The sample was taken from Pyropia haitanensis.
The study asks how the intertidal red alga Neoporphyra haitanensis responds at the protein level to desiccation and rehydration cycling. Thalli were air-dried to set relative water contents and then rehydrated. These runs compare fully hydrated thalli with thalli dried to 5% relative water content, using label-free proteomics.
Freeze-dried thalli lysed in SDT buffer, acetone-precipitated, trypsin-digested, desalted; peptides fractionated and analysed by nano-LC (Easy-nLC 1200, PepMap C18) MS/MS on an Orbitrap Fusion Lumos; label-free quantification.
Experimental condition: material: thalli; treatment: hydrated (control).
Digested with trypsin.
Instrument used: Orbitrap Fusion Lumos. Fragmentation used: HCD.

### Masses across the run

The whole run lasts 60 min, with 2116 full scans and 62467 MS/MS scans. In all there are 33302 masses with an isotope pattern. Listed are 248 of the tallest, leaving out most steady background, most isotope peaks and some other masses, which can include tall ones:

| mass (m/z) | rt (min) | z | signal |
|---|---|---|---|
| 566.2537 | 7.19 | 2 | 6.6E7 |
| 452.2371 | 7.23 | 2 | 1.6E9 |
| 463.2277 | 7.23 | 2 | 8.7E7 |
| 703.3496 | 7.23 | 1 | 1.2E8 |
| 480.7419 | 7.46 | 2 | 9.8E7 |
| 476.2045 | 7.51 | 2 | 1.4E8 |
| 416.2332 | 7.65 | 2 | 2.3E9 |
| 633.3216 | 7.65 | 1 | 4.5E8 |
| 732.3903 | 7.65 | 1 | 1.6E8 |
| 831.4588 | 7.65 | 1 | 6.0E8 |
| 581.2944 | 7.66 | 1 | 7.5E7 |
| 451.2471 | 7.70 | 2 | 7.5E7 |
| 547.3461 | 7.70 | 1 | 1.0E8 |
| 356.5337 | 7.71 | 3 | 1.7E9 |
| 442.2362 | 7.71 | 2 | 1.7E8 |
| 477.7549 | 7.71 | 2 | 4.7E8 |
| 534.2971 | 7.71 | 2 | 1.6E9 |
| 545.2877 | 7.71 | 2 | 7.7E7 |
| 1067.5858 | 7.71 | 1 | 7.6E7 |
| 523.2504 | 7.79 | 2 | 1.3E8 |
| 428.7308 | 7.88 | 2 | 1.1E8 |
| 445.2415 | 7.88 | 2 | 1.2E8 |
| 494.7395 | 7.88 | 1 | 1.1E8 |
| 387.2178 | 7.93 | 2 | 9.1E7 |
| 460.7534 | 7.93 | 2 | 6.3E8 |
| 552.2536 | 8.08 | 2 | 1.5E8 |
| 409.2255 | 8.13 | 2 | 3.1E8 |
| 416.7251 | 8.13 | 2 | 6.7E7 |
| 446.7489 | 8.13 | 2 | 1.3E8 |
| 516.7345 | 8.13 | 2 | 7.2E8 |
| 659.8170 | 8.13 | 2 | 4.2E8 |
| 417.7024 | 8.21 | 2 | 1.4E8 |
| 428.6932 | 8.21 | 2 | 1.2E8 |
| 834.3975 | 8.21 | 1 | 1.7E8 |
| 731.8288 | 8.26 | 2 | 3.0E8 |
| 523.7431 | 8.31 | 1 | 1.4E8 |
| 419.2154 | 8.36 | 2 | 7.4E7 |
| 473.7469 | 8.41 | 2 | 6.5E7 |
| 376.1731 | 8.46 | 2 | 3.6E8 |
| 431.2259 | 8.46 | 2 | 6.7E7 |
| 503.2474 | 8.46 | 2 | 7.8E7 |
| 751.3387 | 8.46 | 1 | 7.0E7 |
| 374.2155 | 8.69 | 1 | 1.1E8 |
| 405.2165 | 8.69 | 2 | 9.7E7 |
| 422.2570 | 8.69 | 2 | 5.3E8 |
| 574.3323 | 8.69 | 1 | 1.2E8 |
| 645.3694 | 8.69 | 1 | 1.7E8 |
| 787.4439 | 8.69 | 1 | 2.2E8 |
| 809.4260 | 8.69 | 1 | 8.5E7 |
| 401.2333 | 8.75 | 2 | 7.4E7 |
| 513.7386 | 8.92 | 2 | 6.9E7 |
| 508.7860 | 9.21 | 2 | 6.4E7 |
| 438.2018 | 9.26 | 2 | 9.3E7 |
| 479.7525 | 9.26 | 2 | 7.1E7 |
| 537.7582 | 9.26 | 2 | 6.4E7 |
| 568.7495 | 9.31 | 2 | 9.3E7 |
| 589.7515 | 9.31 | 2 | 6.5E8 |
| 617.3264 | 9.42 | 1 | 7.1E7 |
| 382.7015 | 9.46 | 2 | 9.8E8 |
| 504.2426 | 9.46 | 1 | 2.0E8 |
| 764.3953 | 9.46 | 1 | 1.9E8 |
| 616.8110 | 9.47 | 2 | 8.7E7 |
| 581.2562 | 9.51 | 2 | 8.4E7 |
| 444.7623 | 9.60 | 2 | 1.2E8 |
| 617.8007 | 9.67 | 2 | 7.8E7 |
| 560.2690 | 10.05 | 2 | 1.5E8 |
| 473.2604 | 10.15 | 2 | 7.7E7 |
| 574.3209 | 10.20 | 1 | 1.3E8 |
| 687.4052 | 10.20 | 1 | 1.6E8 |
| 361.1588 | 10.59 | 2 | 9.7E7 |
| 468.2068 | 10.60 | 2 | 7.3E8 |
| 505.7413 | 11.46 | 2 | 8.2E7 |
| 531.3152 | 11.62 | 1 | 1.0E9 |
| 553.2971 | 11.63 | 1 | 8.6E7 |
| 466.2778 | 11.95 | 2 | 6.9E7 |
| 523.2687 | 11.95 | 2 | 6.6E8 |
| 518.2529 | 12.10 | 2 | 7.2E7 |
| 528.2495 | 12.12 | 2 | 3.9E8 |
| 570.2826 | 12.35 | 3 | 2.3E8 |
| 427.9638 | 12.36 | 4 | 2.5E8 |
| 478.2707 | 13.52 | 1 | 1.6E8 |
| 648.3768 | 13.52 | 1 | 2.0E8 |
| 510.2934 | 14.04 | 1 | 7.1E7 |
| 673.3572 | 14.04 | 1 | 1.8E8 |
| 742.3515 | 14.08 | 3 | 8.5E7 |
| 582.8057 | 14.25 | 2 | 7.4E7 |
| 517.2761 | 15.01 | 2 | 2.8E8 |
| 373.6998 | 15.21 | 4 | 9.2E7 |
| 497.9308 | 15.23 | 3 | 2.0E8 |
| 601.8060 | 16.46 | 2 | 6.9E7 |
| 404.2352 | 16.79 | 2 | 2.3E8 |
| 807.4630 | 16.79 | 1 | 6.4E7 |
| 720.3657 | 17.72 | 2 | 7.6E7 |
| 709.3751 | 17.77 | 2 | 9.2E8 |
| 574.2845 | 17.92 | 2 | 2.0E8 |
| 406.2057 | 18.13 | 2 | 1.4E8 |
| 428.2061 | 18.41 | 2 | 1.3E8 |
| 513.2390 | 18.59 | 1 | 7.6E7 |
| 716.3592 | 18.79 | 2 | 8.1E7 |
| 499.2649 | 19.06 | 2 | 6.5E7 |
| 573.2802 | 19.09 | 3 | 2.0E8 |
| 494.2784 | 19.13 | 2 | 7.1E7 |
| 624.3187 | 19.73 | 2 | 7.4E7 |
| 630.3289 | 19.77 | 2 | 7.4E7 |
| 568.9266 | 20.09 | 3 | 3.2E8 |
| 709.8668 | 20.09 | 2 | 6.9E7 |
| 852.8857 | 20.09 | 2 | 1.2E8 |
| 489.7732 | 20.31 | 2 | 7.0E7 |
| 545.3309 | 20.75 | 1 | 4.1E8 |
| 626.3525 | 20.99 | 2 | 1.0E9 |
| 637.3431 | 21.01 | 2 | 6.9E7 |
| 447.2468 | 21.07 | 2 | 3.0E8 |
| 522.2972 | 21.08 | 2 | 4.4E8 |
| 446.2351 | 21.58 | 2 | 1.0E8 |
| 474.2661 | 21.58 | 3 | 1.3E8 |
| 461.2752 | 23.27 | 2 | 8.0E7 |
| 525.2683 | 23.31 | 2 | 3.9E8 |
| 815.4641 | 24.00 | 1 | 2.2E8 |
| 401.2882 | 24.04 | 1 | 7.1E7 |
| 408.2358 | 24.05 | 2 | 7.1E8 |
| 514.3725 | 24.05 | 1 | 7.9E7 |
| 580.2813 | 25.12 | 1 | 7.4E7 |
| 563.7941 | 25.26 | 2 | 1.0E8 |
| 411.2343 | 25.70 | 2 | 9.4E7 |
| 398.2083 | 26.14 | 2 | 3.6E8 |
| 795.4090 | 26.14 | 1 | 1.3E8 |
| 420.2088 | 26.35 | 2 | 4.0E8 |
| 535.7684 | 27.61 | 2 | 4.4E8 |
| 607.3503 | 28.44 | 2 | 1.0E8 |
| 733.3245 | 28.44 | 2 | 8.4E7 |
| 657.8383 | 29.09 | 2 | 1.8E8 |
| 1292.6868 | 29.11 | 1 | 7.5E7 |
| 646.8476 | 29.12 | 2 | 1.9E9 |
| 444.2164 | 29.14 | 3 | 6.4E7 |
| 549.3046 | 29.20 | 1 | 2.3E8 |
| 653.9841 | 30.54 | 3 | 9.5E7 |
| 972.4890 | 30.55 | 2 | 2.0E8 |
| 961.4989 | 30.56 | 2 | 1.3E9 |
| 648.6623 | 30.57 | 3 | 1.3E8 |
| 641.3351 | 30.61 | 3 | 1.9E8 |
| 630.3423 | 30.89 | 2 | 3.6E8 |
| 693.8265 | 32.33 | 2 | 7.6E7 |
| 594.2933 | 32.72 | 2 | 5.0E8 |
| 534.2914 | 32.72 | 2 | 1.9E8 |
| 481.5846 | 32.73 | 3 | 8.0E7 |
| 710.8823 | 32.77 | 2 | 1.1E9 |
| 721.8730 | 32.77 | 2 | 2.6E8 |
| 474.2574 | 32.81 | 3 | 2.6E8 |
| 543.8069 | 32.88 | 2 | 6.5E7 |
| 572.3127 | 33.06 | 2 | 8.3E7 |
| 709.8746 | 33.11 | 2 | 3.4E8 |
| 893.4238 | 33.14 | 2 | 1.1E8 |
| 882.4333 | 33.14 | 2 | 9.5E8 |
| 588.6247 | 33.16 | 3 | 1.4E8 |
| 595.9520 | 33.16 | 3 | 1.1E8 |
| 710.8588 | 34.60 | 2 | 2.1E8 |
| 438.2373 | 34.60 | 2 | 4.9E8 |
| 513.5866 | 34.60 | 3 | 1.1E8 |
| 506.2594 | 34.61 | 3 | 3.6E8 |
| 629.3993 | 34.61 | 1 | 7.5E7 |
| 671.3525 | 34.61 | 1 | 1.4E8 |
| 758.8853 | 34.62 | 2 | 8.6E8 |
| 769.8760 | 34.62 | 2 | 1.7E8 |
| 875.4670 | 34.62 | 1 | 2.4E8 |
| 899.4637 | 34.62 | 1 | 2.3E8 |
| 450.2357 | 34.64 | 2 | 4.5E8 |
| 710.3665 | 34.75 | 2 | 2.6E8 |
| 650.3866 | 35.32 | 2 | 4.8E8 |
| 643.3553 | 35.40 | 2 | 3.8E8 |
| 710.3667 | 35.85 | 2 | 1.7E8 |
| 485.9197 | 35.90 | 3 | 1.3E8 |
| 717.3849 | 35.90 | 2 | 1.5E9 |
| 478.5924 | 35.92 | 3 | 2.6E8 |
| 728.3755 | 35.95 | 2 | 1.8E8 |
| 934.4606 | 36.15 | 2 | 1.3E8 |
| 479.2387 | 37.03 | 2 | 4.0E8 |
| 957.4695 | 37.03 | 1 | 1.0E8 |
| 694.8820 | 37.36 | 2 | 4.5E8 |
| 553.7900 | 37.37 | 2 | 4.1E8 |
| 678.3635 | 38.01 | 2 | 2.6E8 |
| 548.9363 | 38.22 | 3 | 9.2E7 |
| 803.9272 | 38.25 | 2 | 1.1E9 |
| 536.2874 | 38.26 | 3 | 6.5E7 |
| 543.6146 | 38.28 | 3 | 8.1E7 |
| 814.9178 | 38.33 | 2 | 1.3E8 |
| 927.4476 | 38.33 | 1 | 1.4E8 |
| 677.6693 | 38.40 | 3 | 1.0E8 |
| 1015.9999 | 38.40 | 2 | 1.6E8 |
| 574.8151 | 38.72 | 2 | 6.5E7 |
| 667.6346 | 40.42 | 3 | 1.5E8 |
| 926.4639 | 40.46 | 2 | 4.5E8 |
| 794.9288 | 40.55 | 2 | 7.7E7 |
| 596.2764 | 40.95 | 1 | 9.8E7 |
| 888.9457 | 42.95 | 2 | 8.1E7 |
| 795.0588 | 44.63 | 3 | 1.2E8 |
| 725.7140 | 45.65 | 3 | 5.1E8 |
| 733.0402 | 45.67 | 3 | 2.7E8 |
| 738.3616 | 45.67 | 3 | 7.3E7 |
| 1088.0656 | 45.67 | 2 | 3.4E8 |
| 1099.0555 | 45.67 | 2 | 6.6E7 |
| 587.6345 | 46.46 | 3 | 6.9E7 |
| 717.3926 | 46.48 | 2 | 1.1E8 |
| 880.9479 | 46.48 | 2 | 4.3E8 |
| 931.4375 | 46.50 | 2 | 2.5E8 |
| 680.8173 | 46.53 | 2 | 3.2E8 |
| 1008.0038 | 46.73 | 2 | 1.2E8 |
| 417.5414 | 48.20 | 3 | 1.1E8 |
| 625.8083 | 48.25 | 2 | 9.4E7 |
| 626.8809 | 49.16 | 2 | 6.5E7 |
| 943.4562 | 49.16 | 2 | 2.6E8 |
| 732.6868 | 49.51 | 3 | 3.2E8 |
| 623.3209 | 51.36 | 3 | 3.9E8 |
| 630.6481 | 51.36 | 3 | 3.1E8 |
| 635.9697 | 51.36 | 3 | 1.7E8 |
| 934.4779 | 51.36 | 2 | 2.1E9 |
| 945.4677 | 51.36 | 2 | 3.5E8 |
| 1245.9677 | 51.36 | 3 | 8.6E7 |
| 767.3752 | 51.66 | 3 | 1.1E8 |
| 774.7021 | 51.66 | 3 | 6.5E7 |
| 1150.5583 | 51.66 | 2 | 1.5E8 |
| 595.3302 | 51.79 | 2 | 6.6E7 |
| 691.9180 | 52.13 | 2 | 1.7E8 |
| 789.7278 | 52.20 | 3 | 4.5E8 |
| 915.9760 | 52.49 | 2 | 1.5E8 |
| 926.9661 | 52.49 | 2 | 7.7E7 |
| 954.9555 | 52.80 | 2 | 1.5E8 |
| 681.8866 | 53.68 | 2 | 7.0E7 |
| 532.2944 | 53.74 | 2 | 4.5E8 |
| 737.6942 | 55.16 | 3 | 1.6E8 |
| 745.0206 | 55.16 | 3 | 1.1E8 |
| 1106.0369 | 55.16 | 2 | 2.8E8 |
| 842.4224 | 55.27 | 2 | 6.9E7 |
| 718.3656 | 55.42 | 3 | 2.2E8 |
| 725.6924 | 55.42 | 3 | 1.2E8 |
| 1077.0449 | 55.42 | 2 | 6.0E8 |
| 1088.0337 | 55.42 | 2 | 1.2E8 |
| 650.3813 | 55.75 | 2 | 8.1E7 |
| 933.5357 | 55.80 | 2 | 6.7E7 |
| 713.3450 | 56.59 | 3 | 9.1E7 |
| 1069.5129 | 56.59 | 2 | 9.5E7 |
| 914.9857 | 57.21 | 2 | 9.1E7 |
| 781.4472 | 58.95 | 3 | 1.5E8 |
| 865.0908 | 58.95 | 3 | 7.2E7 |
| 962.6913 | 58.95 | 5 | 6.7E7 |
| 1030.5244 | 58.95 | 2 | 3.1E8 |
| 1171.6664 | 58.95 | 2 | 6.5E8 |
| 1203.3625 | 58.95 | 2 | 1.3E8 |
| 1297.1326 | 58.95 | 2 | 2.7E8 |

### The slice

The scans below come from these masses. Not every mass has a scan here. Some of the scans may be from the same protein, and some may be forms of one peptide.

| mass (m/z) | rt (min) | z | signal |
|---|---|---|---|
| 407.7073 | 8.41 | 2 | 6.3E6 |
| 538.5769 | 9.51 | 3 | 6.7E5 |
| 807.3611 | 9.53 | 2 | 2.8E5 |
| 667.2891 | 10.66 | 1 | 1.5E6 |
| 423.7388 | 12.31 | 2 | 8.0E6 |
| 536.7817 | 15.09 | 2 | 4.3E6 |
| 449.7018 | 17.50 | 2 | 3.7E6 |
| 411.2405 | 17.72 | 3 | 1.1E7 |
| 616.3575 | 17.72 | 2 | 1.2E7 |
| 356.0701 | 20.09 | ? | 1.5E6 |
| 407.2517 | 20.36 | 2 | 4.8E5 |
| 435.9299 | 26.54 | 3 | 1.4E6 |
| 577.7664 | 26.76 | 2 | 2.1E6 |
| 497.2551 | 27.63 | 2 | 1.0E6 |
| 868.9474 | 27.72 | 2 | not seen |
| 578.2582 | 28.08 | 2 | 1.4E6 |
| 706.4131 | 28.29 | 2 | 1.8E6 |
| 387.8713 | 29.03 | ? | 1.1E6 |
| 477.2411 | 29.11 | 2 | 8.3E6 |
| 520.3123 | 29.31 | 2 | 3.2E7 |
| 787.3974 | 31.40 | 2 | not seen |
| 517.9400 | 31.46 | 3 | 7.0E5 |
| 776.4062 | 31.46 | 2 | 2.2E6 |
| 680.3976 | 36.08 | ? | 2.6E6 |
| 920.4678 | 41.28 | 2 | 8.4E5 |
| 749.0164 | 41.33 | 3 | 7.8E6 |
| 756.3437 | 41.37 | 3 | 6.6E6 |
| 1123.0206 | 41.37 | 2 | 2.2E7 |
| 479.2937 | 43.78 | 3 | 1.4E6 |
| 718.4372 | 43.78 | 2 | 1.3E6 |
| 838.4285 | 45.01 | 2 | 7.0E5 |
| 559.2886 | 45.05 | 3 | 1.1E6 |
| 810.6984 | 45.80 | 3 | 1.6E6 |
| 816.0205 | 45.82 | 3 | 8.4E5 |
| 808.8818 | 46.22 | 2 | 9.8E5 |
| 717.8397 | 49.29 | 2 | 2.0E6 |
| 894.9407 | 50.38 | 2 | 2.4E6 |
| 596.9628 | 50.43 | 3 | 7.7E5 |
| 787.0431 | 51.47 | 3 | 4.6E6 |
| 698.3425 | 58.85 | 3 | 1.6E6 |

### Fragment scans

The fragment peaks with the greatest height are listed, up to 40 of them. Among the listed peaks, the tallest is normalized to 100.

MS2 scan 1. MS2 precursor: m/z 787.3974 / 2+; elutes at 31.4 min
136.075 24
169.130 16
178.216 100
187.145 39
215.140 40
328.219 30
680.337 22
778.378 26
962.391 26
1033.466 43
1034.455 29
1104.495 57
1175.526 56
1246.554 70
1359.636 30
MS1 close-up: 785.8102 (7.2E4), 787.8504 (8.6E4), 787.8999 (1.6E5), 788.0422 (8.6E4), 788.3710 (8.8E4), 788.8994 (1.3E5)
Ions assigned: 136.075 Y immonium; 187.145 a2; 215.140 b2; 328.219 b3; 680.337 y15++; 778.378 prec-H2O++; 1033.466 y11; 1104.495 y12; 1175.526 y13; 1246.554 y14; 1359.636 y15
Suggested sequence: TLIAAAAASDAYGAGTK with a sodium ion in place of a proton (+21.982 Da); the site is not settled, tentative
Protein: Uncharacterized protein (I4F81_001984, A0ACC3BN86, Pyropia yezoensis), if the peptide is right

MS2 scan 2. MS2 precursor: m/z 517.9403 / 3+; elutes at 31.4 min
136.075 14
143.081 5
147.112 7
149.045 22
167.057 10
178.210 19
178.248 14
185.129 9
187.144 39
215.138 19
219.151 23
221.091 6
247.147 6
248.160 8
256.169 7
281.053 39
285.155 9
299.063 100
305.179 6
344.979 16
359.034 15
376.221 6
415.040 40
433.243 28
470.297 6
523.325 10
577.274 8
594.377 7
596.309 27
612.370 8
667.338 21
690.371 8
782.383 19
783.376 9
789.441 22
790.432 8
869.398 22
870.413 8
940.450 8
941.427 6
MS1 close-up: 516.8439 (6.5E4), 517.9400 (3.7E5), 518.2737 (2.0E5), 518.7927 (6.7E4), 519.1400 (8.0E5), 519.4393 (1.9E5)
Ions assigned: 136.075 Y immonium; 147.112 y1; 187.144 a2; 215.138 b2; 248.160 y2; 285.155 internal-AAAA; 305.179 y3; 376.221 y4; 433.243 y5; 470.297 b5; 523.325 b6-H2O; 577.274 y13++; 596.309 y6; 612.370 b7; 667.338 y7; 782.383 y8; 869.398 y9; 940.450 y10
Suggested sequence: TLIAAAAASDAYGAGTK, firm
Protein: Uncharacterized protein (I4F81_001984, A0ACC3BN86, Pyropia yezoensis)

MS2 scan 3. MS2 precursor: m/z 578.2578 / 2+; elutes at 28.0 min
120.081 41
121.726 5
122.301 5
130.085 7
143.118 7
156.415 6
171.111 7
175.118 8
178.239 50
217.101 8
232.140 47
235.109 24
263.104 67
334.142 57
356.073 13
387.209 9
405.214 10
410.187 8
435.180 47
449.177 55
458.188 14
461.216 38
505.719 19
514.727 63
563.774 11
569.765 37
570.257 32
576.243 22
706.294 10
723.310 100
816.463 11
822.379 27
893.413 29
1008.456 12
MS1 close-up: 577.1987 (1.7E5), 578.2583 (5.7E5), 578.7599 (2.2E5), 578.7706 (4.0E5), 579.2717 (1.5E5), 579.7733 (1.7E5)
Ions assigned: 120.081 F immonium; 175.118 y1; 232.140 y2; 235.109 a2; 263.104 b2; 334.142 b3; 461.216 y4; 576.243 y5; 706.294 y6-NH3; 723.310 y6; 822.379 y7; 893.413 y8; 1008.456 y9
Suggested sequence: FDAVFDNN[+0.9840]GR, firm
Protein: Uncharacterized protein (I4F81_000227, A0ACC3BI61, Pyropia yezoensis)

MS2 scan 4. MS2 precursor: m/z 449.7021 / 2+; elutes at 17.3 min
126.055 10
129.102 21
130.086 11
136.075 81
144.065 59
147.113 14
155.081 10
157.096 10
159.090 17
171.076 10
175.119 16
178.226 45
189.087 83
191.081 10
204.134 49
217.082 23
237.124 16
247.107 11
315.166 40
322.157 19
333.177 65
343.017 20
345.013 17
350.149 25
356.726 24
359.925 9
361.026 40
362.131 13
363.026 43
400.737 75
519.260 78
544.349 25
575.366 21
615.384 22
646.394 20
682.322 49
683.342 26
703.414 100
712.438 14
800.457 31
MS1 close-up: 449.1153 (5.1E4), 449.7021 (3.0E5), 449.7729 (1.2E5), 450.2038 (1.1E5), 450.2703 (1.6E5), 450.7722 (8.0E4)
Ions assigned: 129.102 y1-H2O; 130.086 y1-NH3; 136.075 Y immonium; 147.113 y1; 159.090 W immonium; 189.087 a2; 204.134 y2; 217.082 b2; 315.166 y3-H2O; 322.157 internal-YW-CO; 333.177 y3; 350.149 internal-YW; 362.131 b3-H2O; 519.260 y4; 682.322 y5
Suggested sequence: DTYWEGK, firm
Protein: Uncharacterized protein (I4F81_008067, A0ACC3C5U3, Pyropia yezoensis)

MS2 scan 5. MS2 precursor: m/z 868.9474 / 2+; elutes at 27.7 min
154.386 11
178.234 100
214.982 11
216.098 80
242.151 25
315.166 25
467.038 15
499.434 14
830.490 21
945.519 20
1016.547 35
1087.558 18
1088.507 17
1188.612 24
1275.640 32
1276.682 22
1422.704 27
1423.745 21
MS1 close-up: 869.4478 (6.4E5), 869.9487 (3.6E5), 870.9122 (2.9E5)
Ions assigned: 216.098 b2; 315.166 b3; 945.519 y9; 1016.547 y10; 1087.558 y11; 1188.612 y12; 1275.640 y13; 1422.704 y14
Suggested sequence: SQVFSTAADGQTQVGIK, good
Protein: Heat shock protein 70-4 (HSP70-4, V9VDF5, Pyropia haitanensis)

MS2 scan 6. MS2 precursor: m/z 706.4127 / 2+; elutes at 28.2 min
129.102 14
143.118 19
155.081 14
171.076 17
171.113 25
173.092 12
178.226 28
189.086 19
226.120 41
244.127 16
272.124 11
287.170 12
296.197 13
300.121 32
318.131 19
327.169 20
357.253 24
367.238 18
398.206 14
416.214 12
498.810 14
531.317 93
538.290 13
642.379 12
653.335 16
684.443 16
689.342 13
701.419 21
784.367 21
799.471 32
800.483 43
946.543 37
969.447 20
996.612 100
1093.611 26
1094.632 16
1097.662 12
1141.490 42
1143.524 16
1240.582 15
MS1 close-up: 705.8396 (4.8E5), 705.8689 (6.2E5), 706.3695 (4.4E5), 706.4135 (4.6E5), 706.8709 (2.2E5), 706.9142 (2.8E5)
Ions assigned: 129.102 y1-H2O; 143.118 internal-VA-CO; 155.081 b2-H2O; 171.076 internal-ST-H2O; 171.113 internal-VA; 173.092 b2; 189.086 internal-ST; 226.120 b3-H2O; 244.127 b3; 296.197 internal-PVV; 398.206 b5-H2O; 416.214 b5; 498.810 y10++; 531.317 y5; 701.419 y7; 800.483 y8; 996.612 y10; 1097.662 y11
Suggested sequence: ATAATPVVAVPVSTK, firm
Protein: Uncharacterized protein (I4F81_002567, A0ACC3BPY5, Pyropia yezoensis)

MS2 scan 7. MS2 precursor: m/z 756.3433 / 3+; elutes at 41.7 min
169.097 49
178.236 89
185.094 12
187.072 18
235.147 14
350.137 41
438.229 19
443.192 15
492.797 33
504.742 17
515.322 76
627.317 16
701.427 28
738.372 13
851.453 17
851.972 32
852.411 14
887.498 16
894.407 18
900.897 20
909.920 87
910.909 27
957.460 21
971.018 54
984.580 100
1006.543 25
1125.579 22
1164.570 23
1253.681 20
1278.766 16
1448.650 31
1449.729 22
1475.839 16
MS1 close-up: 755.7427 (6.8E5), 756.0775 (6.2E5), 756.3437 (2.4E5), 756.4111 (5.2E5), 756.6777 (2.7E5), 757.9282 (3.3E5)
Ions assigned: 187.072 b2; 350.137 b3; 438.229 y4; 894.407 y8; 900.897 y18-H2O++; 909.920 y18++; 1448.650 y14
Suggested sequence: GEYVPGSEPTADAVGTFEAGYK with a sodium ion in place of a proton (+21.982 Da); the site is not settled, tentative
Protein: Uncharacterized protein (I4F81_004202, A0ACC3BV45, Pyropia yezoensis), if the peptide is right

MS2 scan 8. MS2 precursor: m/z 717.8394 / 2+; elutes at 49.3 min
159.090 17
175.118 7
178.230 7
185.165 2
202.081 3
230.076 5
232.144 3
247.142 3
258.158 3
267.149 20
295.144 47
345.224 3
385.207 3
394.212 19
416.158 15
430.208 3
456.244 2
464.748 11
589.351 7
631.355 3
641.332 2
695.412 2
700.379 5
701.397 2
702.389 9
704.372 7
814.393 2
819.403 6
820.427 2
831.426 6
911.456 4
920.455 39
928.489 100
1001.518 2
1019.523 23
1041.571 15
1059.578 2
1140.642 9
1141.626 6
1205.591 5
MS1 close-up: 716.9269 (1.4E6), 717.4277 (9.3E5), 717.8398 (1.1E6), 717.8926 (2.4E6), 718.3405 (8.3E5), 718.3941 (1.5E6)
Ions assigned: 159.090 W immonium; 175.118 y1; 202.081 a2; 230.076 b2; 232.144 y2; 345.224 y3; 416.158 b3; 589.351 y5; 704.372 y6; 819.403 y7; 920.455 y8; 1001.518 y9-H2O; 1019.523 y9; 1205.591 y10
Suggested sequence: NDWVTDDMILGR, firm
Protein: Uncharacterized protein (I4F81_000227, A0ACC3BI61, Pyropia yezoensis)
Apparently also in the isolation window: FFVLPEATNQLR/2 at m/z 717.89, with 295.144 b2; 394.212 b3; 631.355 y5; 702.389 y6; 928.489 y8; 1041.571 y9; 1140.642 y10

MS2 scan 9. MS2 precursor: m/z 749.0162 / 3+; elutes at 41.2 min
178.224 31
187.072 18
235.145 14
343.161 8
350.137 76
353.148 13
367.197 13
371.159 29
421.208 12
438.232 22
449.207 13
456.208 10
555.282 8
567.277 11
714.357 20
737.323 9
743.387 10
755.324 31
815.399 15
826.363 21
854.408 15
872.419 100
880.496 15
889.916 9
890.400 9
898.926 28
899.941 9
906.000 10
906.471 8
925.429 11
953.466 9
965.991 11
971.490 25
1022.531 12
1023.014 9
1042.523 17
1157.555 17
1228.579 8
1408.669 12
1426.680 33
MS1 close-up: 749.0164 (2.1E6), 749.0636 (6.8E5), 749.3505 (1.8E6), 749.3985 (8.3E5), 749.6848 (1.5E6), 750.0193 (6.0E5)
Ions assigned: 187.072 b2; 343.161 internal-DAVG; 350.137 b3; 367.197 y3; 371.159 internal-PGSE; 421.208 y4-NH3; 438.232 y4; 449.207 b4; 456.208 internal-PTADA; 555.282 internal-PTADAV; 567.277 y5; 714.357 y6; 815.399 y7; 854.408 y8-H2O; 872.419 y8; 889.916 y18-H2O++; 890.400 y18-NH3++; 898.926 y18++; 953.466 y9-H2O; 971.490 y9; 1042.523 y10; 1157.555 y11; 1228.579 y12; 1408.669 y14-H2O; 1426.680 y14
Suggested sequence: GEYVPGSEPTADAVGTFEAGYK, firm
Protein: Uncharacterized protein (I4F81_004202, A0ACC3BV45, Pyropia yezoensis)

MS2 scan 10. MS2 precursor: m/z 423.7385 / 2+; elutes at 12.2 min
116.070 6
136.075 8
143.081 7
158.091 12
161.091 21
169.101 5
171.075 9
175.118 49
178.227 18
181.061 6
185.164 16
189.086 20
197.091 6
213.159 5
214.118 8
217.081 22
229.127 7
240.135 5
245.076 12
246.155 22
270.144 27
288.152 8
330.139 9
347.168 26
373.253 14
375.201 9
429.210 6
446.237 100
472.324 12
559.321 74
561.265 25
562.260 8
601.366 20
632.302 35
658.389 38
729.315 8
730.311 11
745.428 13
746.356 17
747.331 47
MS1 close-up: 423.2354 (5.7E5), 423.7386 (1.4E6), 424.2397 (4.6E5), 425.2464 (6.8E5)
Ions assigned: 158.091 y1-NH3; 161.091 a2; 171.075 b2-H2O; 175.118 y1; 185.164 internal-VI-CO; 189.086 b2; 213.159 internal-VI; 270.144 b3-H2O; 288.152 b3; 330.139 y3-NH3; 347.168 y3; 429.210 y4-NH3; 446.237 y4; 559.321 y5; 658.389 y6; 745.428 y7
Suggested sequence: TSVIVGDR, firm
Protein: Uncharacterized protein (I4F81_000227, A0ACC3BI61, Pyropia yezoensis)

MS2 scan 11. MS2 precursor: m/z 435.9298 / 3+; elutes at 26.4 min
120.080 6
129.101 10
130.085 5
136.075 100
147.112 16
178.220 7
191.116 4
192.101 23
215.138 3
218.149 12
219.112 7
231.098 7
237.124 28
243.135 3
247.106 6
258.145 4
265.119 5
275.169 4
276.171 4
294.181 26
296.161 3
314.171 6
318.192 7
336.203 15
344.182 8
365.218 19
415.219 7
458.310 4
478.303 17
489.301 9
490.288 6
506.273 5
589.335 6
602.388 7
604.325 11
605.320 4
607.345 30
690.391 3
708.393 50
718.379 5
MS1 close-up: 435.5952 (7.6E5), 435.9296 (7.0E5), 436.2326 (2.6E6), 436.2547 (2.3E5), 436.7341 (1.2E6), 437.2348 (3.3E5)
Ions assigned: 129.101 y1-H2O; 130.085 y1-NH3; 147.112 y1; 258.145 y2-NH3; 275.169 y2; 318.192 b3-H2O; 336.203 b3; 489.301 y4; 602.388 y5; 604.325 b6
Suggested sequence: HVVPGNVLTLQK via the M+1 peak, firm
Protein: Uncharacterized protein (I4F81_001984, A0ACC3BN86, Pyropia yezoensis)

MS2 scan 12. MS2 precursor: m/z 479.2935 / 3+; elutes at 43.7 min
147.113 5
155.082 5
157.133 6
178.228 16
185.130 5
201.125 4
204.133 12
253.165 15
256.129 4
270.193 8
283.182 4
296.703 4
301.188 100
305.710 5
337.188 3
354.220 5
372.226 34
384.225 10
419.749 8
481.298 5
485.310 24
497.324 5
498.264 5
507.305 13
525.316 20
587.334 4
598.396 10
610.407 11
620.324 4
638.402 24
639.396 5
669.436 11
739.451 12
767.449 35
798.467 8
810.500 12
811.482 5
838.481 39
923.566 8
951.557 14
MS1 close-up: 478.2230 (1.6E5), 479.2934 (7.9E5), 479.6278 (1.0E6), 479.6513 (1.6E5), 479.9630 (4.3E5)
Ions assigned: 147.113 y1; 155.082 internal-PG; 157.133 internal-AL-CO; 185.130 internal-AL; 204.133 y2; 253.165 b2-NH3; 256.129 internal-PGT; 270.193 b2; 301.188 y3; 372.226 y4; 384.225 b7++; 419.749 b8++; 485.310 y5; 497.324 a5; 507.305 b5-H2O; 525.316 b5; 598.396 y6; 610.407 a6; 638.402 b6; 669.436 y7; 739.451 a7; 767.449 b7; 798.467 y8; 838.481 b8; 923.566 a9; 951.557 b9
Suggested sequence: LRPGTLEALLAPGK, firm
Protein: Uncharacterized protein (I4F81_001984, A0ACC3BN86, Pyropia yezoensis)

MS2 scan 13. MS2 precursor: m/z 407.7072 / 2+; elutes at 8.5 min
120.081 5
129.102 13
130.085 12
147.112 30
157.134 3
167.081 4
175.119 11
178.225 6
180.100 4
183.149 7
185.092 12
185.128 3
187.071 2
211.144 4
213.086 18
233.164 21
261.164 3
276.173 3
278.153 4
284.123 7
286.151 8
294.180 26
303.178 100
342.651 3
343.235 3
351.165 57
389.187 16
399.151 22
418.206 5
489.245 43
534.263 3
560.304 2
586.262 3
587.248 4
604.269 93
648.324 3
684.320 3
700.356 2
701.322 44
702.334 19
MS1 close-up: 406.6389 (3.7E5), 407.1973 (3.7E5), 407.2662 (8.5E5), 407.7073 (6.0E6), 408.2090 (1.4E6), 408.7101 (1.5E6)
Ions assigned: 175.119 y1; 183.149 a2; 185.092 internal-PD-CO; 187.071 internal-DA; 211.144 b2; 213.086 internal-PD; 284.123 internal-PDA; 286.151 y2-NH3; 303.178 y2; 342.651 y6-NH3++; 351.165 y6++; 399.151 internal-PDAD; 418.206 y3; 489.245 y4; 586.262 y5-H2O; 587.248 y5-NH3; 604.269 y5; 701.322 y6
Suggested sequence: LPDADQR, firm
Protein: Uncharacterized protein (I4F81_000844, A0ACC3BJY2, Pyropia yezoensis)

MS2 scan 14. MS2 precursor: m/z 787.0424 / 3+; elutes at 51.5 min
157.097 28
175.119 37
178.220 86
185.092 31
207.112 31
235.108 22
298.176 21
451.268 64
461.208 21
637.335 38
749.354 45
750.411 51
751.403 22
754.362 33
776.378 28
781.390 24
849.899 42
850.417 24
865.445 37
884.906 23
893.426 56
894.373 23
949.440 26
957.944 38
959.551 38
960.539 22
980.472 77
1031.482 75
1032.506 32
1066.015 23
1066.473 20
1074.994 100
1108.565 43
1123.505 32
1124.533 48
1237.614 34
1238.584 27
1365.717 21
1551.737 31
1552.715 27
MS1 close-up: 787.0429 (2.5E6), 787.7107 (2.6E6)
Ions assigned: 157.097 internal-PS-CO; 175.119 y1; 185.092 internal-PS; 207.112 internal-SF-CO; 235.108 internal-SF; 298.176 b3; 451.268 y3; 461.208 internal-PSFE; 637.335 y5; 749.354 y19+++; 750.411 y6; 776.378 y13++; 849.899 y14++; 865.445 y7; 884.906 y15-NH3++; 893.426 y15++; 949.440 y16-NH3++; 957.944 y16++; 980.472 y8; 1031.482 y17++; 1066.473 y18-NH3++; 1074.994 y18++; 1108.565 y9; 1123.505 y19++; 1237.614 y10; 1551.737 y13
Suggested sequence: IPSFESFGEQEKDDLADIYR, firm
Protein: UDP-glucose--hexose-1-phosphate uridylyltransferase (A0A1J0I8V0, Pyropia haitanensis)

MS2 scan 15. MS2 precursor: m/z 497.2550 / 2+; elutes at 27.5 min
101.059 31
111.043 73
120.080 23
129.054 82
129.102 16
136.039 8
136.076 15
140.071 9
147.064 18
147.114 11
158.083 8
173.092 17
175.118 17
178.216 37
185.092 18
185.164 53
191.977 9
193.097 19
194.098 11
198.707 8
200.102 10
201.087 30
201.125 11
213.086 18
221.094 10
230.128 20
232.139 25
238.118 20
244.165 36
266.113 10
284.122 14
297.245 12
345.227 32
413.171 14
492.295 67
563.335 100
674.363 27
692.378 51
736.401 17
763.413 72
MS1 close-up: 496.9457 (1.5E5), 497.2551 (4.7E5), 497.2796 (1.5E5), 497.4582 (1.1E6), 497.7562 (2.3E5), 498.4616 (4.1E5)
Ions assigned: 120.080 F immonium; 173.092 internal-TA; 175.118 y1; 201.087 internal-AE; 213.086 b2-H2O; 232.139 y2; 284.122 b3-H2O; 345.227 y3; 413.171 b4-H2O; 492.295 y4; 563.335 y5; 674.363 y6-H2O; 692.378 y6; 763.413 y7
Suggested sequence: ETAEAFLGR, firm
Protein: Heat shock protein 70-4 (HSP70-4, V9VDF5, Pyropia haitanensis)

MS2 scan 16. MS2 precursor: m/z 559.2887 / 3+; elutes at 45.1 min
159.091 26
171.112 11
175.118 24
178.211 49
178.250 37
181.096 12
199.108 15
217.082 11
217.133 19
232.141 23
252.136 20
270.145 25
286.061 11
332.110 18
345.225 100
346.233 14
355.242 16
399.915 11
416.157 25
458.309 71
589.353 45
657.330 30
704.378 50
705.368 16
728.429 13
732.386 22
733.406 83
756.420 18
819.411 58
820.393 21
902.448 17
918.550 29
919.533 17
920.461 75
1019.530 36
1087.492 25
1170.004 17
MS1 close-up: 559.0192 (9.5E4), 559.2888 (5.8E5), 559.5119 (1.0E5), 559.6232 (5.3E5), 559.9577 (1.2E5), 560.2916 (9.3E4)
Compared with scan 8, this peptide measures about 241.18 Da heavier. Shared peaks include scan 8's y1, y2, y3, y5, y6, y7, y8 and y9. Shifted by that mass: that scan's b3 to 657.330 (b5 here).
Ions assigned: 159.091 W immonium; 171.112 internal-LG; 175.118 y1; 217.082 internal-TD; 232.141 y2; 332.110 internal-TDD; 345.225 y3; 416.157 internal-NDW; 458.309 y4; 589.353 y5; 657.330 b5; 704.378 y6; 819.411 y7; 902.448 y8-H2O; 920.461 y8; 1019.530 y9; 1087.492 b9
Suggested sequence: LKNDWVTDDMILGR, firm
Protein: Uncharacterized protein (I4F81_000227, A0ACC3BI61, Pyropia yezoensis)

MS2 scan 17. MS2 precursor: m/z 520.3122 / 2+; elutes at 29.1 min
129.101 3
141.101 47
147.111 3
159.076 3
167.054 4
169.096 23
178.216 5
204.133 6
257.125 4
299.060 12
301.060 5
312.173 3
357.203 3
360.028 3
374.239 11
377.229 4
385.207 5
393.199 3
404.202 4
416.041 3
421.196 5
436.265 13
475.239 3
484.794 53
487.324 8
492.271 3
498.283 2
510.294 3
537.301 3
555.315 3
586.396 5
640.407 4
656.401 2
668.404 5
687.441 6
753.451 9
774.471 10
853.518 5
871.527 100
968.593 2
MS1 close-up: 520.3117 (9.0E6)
Ions assigned: 129.101 y1-H2O; 141.101 a2; 147.111 y1; 169.096 b2; 204.133 y2; 374.239 y4; 385.207 internal-PSTV; 436.265 y9++; 484.794 y10++; 487.324 y5; 555.315 internal-PSTVLG; 586.396 y6; 687.441 y7; 774.471 y8; 853.518 y9-H2O; 871.527 y9; 968.593 y10
Suggested sequence: APPSTVLGLGK, firm
Protein: Uncharacterized protein (I4F81_008067, A0ACC3C5U3, Pyropia yezoensis)

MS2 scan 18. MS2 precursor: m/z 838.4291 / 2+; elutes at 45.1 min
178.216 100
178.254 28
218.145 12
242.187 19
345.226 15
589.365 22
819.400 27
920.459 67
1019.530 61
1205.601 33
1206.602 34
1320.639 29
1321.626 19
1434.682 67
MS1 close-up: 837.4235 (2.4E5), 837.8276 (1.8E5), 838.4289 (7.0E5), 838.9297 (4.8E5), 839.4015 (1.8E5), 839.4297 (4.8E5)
Same neutral mass as scan 16, at another charge and at about the same time. Recurring here: that scan's y3, y7, y8 and y9.
Ions assigned: 242.187 b2; 345.226 y3; 819.400 y7; 920.459 y8; 1019.530 y9; 1205.601 y10; 1206.602 y10 isotope; 1320.639 y11; 1434.682 y12
Suggested sequence: LKNDWVTDDMILGR, firm
Protein: Uncharacterized protein (I4F81_000227, A0ACC3BI61, Pyropia yezoensis)

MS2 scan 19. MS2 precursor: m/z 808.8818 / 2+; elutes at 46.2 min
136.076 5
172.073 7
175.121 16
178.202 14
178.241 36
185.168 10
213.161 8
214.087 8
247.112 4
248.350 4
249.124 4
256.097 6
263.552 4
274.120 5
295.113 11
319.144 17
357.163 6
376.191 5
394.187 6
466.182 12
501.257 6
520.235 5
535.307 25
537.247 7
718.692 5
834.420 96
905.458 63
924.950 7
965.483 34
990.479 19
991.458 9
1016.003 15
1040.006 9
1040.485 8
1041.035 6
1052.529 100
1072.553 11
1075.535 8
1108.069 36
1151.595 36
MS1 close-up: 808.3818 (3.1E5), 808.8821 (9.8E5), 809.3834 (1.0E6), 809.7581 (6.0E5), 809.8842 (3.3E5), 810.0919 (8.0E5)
Ions assigned: 175.121 y1; 535.307 y5; 834.420 y8; 905.458 y9; 1052.529 y10; 1151.595 y11
Suggested sequence: GEFMVFAPSDAAFAR via the M+1 peak, good
Protein: Uncharacterized protein (I4F81_001984, A0ACC3BN86, Pyropia yezoensis)

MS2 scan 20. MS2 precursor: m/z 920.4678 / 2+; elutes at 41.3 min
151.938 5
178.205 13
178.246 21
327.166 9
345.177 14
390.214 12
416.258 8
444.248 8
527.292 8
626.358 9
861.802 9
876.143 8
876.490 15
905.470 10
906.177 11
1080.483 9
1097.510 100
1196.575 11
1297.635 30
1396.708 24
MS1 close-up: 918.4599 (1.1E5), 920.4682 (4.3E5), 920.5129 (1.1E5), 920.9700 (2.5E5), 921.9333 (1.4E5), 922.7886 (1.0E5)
Ions assigned: 327.166 b4-H2O; 345.177 b4; 390.214 y3; 444.248 b5; 626.358 b7-H2O; 1080.483 y9-NH3; 1097.510 y9; 1196.575 y10; 1297.635 y11; 1396.708 y12
Suggested sequence: VSSAVVTVPAYFNDSQR, good
Protein: Heat shock protein 70-4 (HSP70-4, V9VDF5, Pyropia haitanensis)

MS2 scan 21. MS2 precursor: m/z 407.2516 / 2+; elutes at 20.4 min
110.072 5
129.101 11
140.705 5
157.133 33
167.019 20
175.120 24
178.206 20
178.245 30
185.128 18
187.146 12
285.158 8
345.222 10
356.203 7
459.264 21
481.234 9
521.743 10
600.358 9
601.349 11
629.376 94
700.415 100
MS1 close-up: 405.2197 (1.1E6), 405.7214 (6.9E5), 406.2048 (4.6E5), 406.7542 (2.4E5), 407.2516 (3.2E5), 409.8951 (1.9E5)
Ions assigned: 157.133 a2; 175.120 y1; 185.128 b2; 285.158 internal-GLN; 345.222 y3; 459.264 y4; 629.376 y6; 700.415 y7
Suggested sequence: IAGLNVAR, good
Protein: Heat shock protein 70-4 (HSP70-4, V9VDF5, Pyropia haitanensis)

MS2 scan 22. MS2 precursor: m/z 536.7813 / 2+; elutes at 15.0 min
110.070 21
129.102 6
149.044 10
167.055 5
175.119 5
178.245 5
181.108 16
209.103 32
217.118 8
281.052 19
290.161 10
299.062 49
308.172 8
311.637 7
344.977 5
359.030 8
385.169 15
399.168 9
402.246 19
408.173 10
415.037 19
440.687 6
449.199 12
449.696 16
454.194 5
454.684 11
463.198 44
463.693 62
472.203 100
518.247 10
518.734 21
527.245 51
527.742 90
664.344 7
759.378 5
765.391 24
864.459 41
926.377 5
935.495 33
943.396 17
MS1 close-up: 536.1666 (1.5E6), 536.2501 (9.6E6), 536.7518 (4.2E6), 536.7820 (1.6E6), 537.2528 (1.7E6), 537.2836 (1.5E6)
Ions assigned: 110.070 H immonium; 175.119 y1; 181.108 a2; 209.103 b2; 290.161 b3-H2O; 308.172 b3; 402.246 y4; 664.344 y6; 765.391 y7; 864.459 y8; 935.495 y9
Suggested sequence: HAVTFDGVAR, firm
Protein: Uncharacterized protein (I4F81_000227, A0ACC3BI61, Pyropia yezoensis)

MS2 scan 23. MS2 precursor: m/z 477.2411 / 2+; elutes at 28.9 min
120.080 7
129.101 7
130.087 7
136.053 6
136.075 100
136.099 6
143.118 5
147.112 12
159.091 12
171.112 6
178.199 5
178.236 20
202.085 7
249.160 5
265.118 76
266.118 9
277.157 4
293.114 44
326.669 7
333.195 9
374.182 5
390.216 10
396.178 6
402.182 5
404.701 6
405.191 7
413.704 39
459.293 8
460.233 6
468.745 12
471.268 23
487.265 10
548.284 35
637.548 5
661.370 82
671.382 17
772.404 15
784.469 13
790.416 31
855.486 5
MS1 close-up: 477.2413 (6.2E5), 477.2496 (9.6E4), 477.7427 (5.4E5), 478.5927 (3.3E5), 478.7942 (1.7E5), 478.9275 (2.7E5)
Ions assigned: 129.101 y1-H2O; 130.087 y1-NH3; 136.075 Y immonium; 147.112 y1; 159.091 W immonium; 265.118 a2; 293.114 b2; 333.195 y2; 390.216 y3; 402.182 internal-ASGW; 548.284 y5; 661.370 y6; 772.404 y7-H2O; 790.416 y7
Suggested sequence: YELASGWK, firm
Protein: Uncharacterized protein (I4F81_000227, A0ACC3BI61, Pyropia yezoensis)

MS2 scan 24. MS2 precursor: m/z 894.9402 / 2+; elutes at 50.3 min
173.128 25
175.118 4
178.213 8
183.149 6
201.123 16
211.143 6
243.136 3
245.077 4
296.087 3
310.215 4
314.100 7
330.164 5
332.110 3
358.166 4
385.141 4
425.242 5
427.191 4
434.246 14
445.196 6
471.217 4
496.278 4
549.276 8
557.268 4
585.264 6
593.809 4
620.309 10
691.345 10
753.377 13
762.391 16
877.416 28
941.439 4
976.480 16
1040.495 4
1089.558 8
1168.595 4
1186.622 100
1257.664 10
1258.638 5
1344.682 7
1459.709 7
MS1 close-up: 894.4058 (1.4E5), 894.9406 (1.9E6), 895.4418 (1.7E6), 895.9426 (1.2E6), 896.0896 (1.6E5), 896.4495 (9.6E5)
Ions assigned: 173.128 a2; 183.149 internal-PL-CO; 201.123 b2; 211.143 internal-PL; 243.136 internal-LE; 245.077 internal-ED; 310.215 internal-PLV; 314.100 internal-EDS-H2O; 330.164 b3; 332.110 internal-EDS; 425.242 internal-PLVD; 427.191 b4-H2O; 434.246 y4; 445.196 b4; 496.278 internal-PLVDA; 549.276 y5; 593.809 y12++; 620.309 y6; 691.345 y7; 762.391 y8; 877.416 y9; 976.480 y10; 1089.558 y11; 1168.595 y12-H2O; 1186.622 y12; 1257.664 y13; 1344.682 y14; 1459.709 y15
Suggested sequence: SLEDSAPLVDAAADMGVK, firm
Protein: Uncharacterized protein (I4F81_000227, A0ACC3BI61, Pyropia yezoensis)

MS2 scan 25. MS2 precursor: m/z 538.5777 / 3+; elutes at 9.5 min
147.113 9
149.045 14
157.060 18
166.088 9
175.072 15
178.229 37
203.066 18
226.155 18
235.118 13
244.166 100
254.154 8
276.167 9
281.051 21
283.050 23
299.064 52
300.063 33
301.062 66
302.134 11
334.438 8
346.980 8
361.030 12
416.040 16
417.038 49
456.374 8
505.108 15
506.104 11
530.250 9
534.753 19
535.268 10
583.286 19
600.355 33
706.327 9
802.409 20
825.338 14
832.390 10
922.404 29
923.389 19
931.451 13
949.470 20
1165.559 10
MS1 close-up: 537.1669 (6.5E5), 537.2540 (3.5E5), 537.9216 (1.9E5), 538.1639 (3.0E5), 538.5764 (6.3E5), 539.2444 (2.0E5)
Ions assigned: 147.113 y1; 175.072 a2; 203.066 b2; 226.155 y2-H2O; 244.166 y2; 302.134 b3; 534.753 y10++; 583.286 y11++; 706.327 y13++; 931.451 y9; 1165.559 y11
Suggested sequence: SDVM[+15.9949]PHVEGDATDPK, firm
Protein: Uncharacterized protein (I4F81_000227, A0ACC3BI61, Pyropia yezoensis)

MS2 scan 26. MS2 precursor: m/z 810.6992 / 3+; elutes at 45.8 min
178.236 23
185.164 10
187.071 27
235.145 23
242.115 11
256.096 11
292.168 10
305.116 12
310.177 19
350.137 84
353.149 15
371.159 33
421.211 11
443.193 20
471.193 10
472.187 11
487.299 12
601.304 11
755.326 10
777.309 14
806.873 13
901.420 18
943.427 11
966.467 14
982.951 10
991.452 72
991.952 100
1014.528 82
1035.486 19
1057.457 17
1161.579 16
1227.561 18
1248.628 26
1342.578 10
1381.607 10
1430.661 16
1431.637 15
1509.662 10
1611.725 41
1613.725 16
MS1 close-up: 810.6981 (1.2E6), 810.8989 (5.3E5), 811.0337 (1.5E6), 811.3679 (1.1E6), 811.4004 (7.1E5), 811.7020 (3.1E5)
Ions assigned: 187.071 b2; 242.115 internal-PGS; 292.168 y2-H2O; 310.177 y2; 350.137 b3; 371.159 internal-PGSE; 601.304 y5; 991.452 y19++; 991.952 y19++ isotope; 1057.457 y9; 1227.561 y11; 1342.578 y12; 1430.661 b15; 1611.725 y15
Suggested sequence: GEYVPGSEPTADAVGTFEAGYKY plus a sodium ion in place of a proton (+21.982 Da), site not determined, tentative
Protein: Uncharacterized protein (I4F81_004202, A0ACC3BV45, Pyropia yezoensis), if the peptide is right

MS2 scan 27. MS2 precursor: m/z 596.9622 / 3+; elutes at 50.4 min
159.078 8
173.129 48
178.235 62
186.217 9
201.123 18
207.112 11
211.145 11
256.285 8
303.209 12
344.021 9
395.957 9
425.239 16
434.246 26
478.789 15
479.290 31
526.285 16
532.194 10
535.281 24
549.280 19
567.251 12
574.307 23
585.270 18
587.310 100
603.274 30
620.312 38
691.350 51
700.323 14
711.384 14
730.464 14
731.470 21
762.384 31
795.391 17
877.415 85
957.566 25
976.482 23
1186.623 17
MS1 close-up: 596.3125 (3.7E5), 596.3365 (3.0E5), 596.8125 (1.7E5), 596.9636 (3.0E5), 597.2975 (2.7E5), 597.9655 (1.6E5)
Same neutral mass as scan 24, at another charge and at about the same time. Shared peaks include scan 24's y4, y5, y6, y7, y8, y9, y10 and y12.
Ions assigned: 159.078 internal-SA; 173.129 a2; 201.123 b2; 211.145 internal-PL; 303.209 y3; 434.246 y4; 549.280 y5; 603.274 b6; 620.312 y6; 691.350 y7; 700.323 b7; 762.384 y8; 795.391 b8-H2O; 877.415 y9; 976.482 y10; 1186.623 y12
Suggested sequence: SLEDSAPLVDAAADMGVK, firm
Protein: Uncharacterized protein (I4F81_000227, A0ACC3BI61, Pyropia yezoensis)

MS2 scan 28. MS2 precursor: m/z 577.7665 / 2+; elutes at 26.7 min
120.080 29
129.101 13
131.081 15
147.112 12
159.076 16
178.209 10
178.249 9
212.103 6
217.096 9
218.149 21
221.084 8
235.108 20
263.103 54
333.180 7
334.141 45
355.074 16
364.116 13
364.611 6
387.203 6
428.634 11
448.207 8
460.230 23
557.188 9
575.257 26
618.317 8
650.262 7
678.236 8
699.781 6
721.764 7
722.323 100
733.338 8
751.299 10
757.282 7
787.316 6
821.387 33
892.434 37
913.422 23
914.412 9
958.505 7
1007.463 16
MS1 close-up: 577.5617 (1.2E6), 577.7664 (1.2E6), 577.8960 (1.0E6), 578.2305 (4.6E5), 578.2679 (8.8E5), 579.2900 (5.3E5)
Compared with scan 3, this peptide measures about 0.98 Da lighter. The peaks in common include scan 3's b2 and b3. Moved by the same mass: that scan's y4 to 460.230, y5 to 575.257, y6 to 722.323, y7 to 821.387, y8 to 892.434.
Ions assigned: 120.080 F immonium; 235.108 a2; 263.103 b2; 334.141 b3; 460.230 y4; 575.257 y5; 722.323 y6; 821.387 y7; 892.434 y8; 1007.463 y9
Suggested sequence: FDAVFDNNGR, firm
Protein: Uncharacterized protein (I4F81_000227, A0ACC3BI61, Pyropia yezoensis)

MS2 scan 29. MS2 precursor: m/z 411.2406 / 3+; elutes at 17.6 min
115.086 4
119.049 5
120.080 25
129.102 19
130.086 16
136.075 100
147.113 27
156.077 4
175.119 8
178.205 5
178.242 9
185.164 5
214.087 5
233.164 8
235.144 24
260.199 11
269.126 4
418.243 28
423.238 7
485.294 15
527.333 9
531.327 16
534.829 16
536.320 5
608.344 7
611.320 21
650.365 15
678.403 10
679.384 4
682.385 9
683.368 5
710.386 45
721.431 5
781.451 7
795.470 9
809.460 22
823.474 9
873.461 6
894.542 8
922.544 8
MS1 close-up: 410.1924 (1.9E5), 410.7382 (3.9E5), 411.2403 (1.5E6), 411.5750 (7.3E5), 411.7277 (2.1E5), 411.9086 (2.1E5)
Ions assigned: 129.102 y1-H2O; 130.086 y1-NH3; 136.075 Y immonium; 147.113 y1; 235.144 a2; 260.199 y2; 485.294 y8++; 534.829 y9++; 873.461 b7
Suggested sequence: YVERPVEVIK, firm
Protein: Uncharacterized protein (I4F81_002567, A0ACC3BPY5, Pyropia yezoensis)

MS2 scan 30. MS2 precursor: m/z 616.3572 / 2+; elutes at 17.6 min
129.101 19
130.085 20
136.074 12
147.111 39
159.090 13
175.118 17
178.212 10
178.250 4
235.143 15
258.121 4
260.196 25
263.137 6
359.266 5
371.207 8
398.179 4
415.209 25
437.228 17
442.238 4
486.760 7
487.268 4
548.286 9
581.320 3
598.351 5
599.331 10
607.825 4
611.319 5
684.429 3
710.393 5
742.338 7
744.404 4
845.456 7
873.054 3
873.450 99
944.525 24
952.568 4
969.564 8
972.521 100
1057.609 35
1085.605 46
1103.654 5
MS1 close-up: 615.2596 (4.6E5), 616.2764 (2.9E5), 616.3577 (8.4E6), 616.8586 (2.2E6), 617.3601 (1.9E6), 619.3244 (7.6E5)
Same neutral mass as scan 29, at another charge and at about the same time. The peaks in common include that scan's b7, y1 and y2.
Ions assigned: 129.101 y1-H2O; 130.085 y1-NH3; 136.074 Y immonium; 147.111 y1; 235.143 a2; 260.196 y2; 263.137 b2; 359.266 y3; 437.228 b7++; 486.760 b8++; 548.286 b4; 684.429 y6; 744.404 b6; 845.456 a7; 873.450 b7; 944.525 a8; 969.564 y8; 972.521 b8; 1057.609 a9; 1085.605 b9
Suggested sequence: YVERPVEVIK, firm
Protein: Uncharacterized protein (I4F81_002567, A0ACC3BPY5, Pyropia yezoensis)

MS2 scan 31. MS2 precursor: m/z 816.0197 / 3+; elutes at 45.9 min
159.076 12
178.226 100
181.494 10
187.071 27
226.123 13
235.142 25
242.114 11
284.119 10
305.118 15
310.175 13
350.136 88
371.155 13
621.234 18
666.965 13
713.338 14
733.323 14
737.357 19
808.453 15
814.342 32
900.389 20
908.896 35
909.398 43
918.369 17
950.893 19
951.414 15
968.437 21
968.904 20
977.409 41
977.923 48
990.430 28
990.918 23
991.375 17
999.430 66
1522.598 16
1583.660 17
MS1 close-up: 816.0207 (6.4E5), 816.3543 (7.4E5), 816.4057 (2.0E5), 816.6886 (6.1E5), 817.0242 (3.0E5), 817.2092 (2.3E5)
Ions assigned: 159.076 a2; 187.071 b2; 242.114 internal-PGS; 310.175 y2; 350.136 b3; 371.155 internal-PGSE; 814.342 y15++; 950.893 y18++; 990.430 y19-H2O++; 990.918 y19-NH3++; 999.430 y19++
Suggested sequence: GEYVPGSEPTADAVGTFEAGYKY, carrying a calcium ion in place of two protons (+37.947 Da) at an undetermined site, tentative
Protein: Uncharacterized protein (I4F81_004202, A0ACC3BV45, Pyropia yezoensis), if the peptide is right

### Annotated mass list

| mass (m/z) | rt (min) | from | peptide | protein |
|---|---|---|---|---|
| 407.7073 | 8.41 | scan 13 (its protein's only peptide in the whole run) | LPDADQR | Uncharacterized protein (A0ACC3BJY2) (rests on one peptide) |
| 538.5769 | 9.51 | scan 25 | SDVM[+15.9949]PHVEGDATDPK | Uncharacterized protein (A0ACC3BI61) |
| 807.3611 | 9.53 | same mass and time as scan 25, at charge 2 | SDVM[+15.9949]PHVEGDATDPK | Uncharacterized protein (A0ACC3BI61) |
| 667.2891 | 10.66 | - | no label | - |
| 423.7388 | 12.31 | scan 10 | TSVIVGDR | Uncharacterized protein (A0ACC3BI61) |
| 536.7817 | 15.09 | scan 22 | HAVTFDGVAR | Uncharacterized protein (A0ACC3BI61) |
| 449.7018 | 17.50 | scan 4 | DTYWEGK | Uncharacterized protein (A0ACC3C5U3) |
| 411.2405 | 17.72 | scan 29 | YVERPVEVIK | Uncharacterized protein (A0ACC3BPY5) |
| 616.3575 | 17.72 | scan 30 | YVERPVEVIK | Uncharacterized protein (A0ACC3BPY5) |
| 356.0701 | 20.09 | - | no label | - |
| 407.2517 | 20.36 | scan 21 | IAGLNVAR | HSP70-4 |
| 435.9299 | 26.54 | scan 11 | HVVPGNVLTLQK via the M+1 peak | Uncharacterized protein (A0ACC3BN86) |
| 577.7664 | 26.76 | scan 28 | FDAVFDNNGR | Uncharacterized protein (A0ACC3BI61) |
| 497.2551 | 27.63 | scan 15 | ETAEAFLGR | HSP70-4 |
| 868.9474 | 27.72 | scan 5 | SQVFSTAADGQTQVGIK | HSP70-4 |
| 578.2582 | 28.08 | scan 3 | FDAVFDNN[+0.9840]GR | Uncharacterized protein (A0ACC3BI61) |
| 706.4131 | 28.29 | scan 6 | ATAATPVVAVPVSTK | Uncharacterized protein (A0ACC3BPY5) |
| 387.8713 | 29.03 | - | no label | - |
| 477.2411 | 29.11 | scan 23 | YELASGWK | Uncharacterized protein (A0ACC3BI61) |
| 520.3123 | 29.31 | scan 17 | APPSTVLGLGK | Uncharacterized protein (A0ACC3C5U3) |
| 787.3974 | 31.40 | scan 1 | TLIAAAAASDAYGAGTK with a sodium ion in place of a proton (+21.982 Da); the site is not settled (only a guess) | Uncharacterized protein (A0ACC3BN86), if the peptide is right |
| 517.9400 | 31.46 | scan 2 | TLIAAAAASDAYGAGTK | Uncharacterized protein (A0ACC3BN86) |
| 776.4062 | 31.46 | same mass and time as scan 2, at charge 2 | TLIAAAAASDAYGAGTK | Uncharacterized protein (A0ACC3BN86) |
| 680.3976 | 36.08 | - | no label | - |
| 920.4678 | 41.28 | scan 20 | VSSAVVTVPAYFNDSQR | HSP70-4 |
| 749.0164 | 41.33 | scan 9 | GEYVPGSEPTADAVGTFEAGYK | Uncharacterized protein (A0ACC3BV45) |
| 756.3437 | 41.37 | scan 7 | GEYVPGSEPTADAVGTFEAGYK and a sodium ion in place of a proton (+21.982 Da), position not fixed by the fragments (only a guess) | Uncharacterized protein (A0ACC3BV45), if the peptide is right |
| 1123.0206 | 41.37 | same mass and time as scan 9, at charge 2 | GEYVPGSEPTADAVGTFEAGYK | Uncharacterized protein (A0ACC3BV45) |
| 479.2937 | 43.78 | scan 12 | LRPGTLEALLAPGK | Uncharacterized protein (A0ACC3BN86) |
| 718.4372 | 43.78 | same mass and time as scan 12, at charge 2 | LRPGTLEALLAPGK | Uncharacterized protein (A0ACC3BN86) |
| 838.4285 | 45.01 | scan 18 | LKNDWVTDDMILGR | Uncharacterized protein (A0ACC3BI61) |
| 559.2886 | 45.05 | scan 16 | LKNDWVTDDMILGR | Uncharacterized protein (A0ACC3BI61) |
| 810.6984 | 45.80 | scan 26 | GEYVPGSEPTADAVGTFEAGYKY plus a sodium ion in place of a proton (+21.982 Da), site not determined (only a guess) | Uncharacterized protein (A0ACC3BV45), if the peptide is right |
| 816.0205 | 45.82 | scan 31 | GEYVPGSEPTADAVGTFEAGYKY and a calcium ion in place of two protons (+37.947 Da), position not fixed by the fragments (only a guess) | Uncharacterized protein (A0ACC3BV45), if the peptide is right |
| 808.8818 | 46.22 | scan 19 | GEFMVFAPSDAAFAR via the M+1 peak | Uncharacterized protein (A0ACC3BN86) |
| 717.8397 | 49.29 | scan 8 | NDWVTDDMILGR | Uncharacterized protein (A0ACC3BI61) |
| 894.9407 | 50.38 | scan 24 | SLEDSAPLVDAAADMGVK | Uncharacterized protein (A0ACC3BI61) |
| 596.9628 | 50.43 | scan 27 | SLEDSAPLVDAAADMGVK | Uncharacterized protein (A0ACC3BI61) |
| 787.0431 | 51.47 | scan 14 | IPSFESFGEQEKDDLADIYR | UDP-glucose--hexose-1-phosphate uridylyltransferase (A0A1J0I8V0) |
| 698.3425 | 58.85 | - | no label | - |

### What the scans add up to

- Scans 2, 11, 12 and 19: 4 peptides of Uncharacterized protein (I4F81_001984, A0ACC3BN86, Pyropia yezoensis). These scans cover residues 69-114 and 125-136 of its 336 residues. Scan 1 may belong here too.
- Scans 3, 8, 10, 16, 18, 22, 23, 24, 25, 27 and 28: 8 peptides of Uncharacterized protein (I4F81_000227, A0ACC3BI61, Pyropia yezoensis). These scans cover residues 405-412, 427-454, 468-482, 575-584, 639-646 and 662-675 of its 675 residues.
- Scans 4 and 17: 2 peptides of Uncharacterized protein (I4F81_008067, A0ACC3C5U3, Pyropia yezoensis). These scans cover residues 52-69 of its 162 residues.
- Scans 5, 15, 20 and 21: 4 peptides of Heat shock protein 70-4 (HSP70-4, V9VDF5, Pyropia haitanensis). These scans cover residues 107-115, 117-133, 142-149 and 400-416 of its 654 residues.
- Scans 6, 29 and 30: 2 peptides of Uncharacterized protein (I4F81_002567, A0ACC3BPY5, Pyropia yezoensis). These scans cover residues 106-120 and 173-182 of its 355 residues.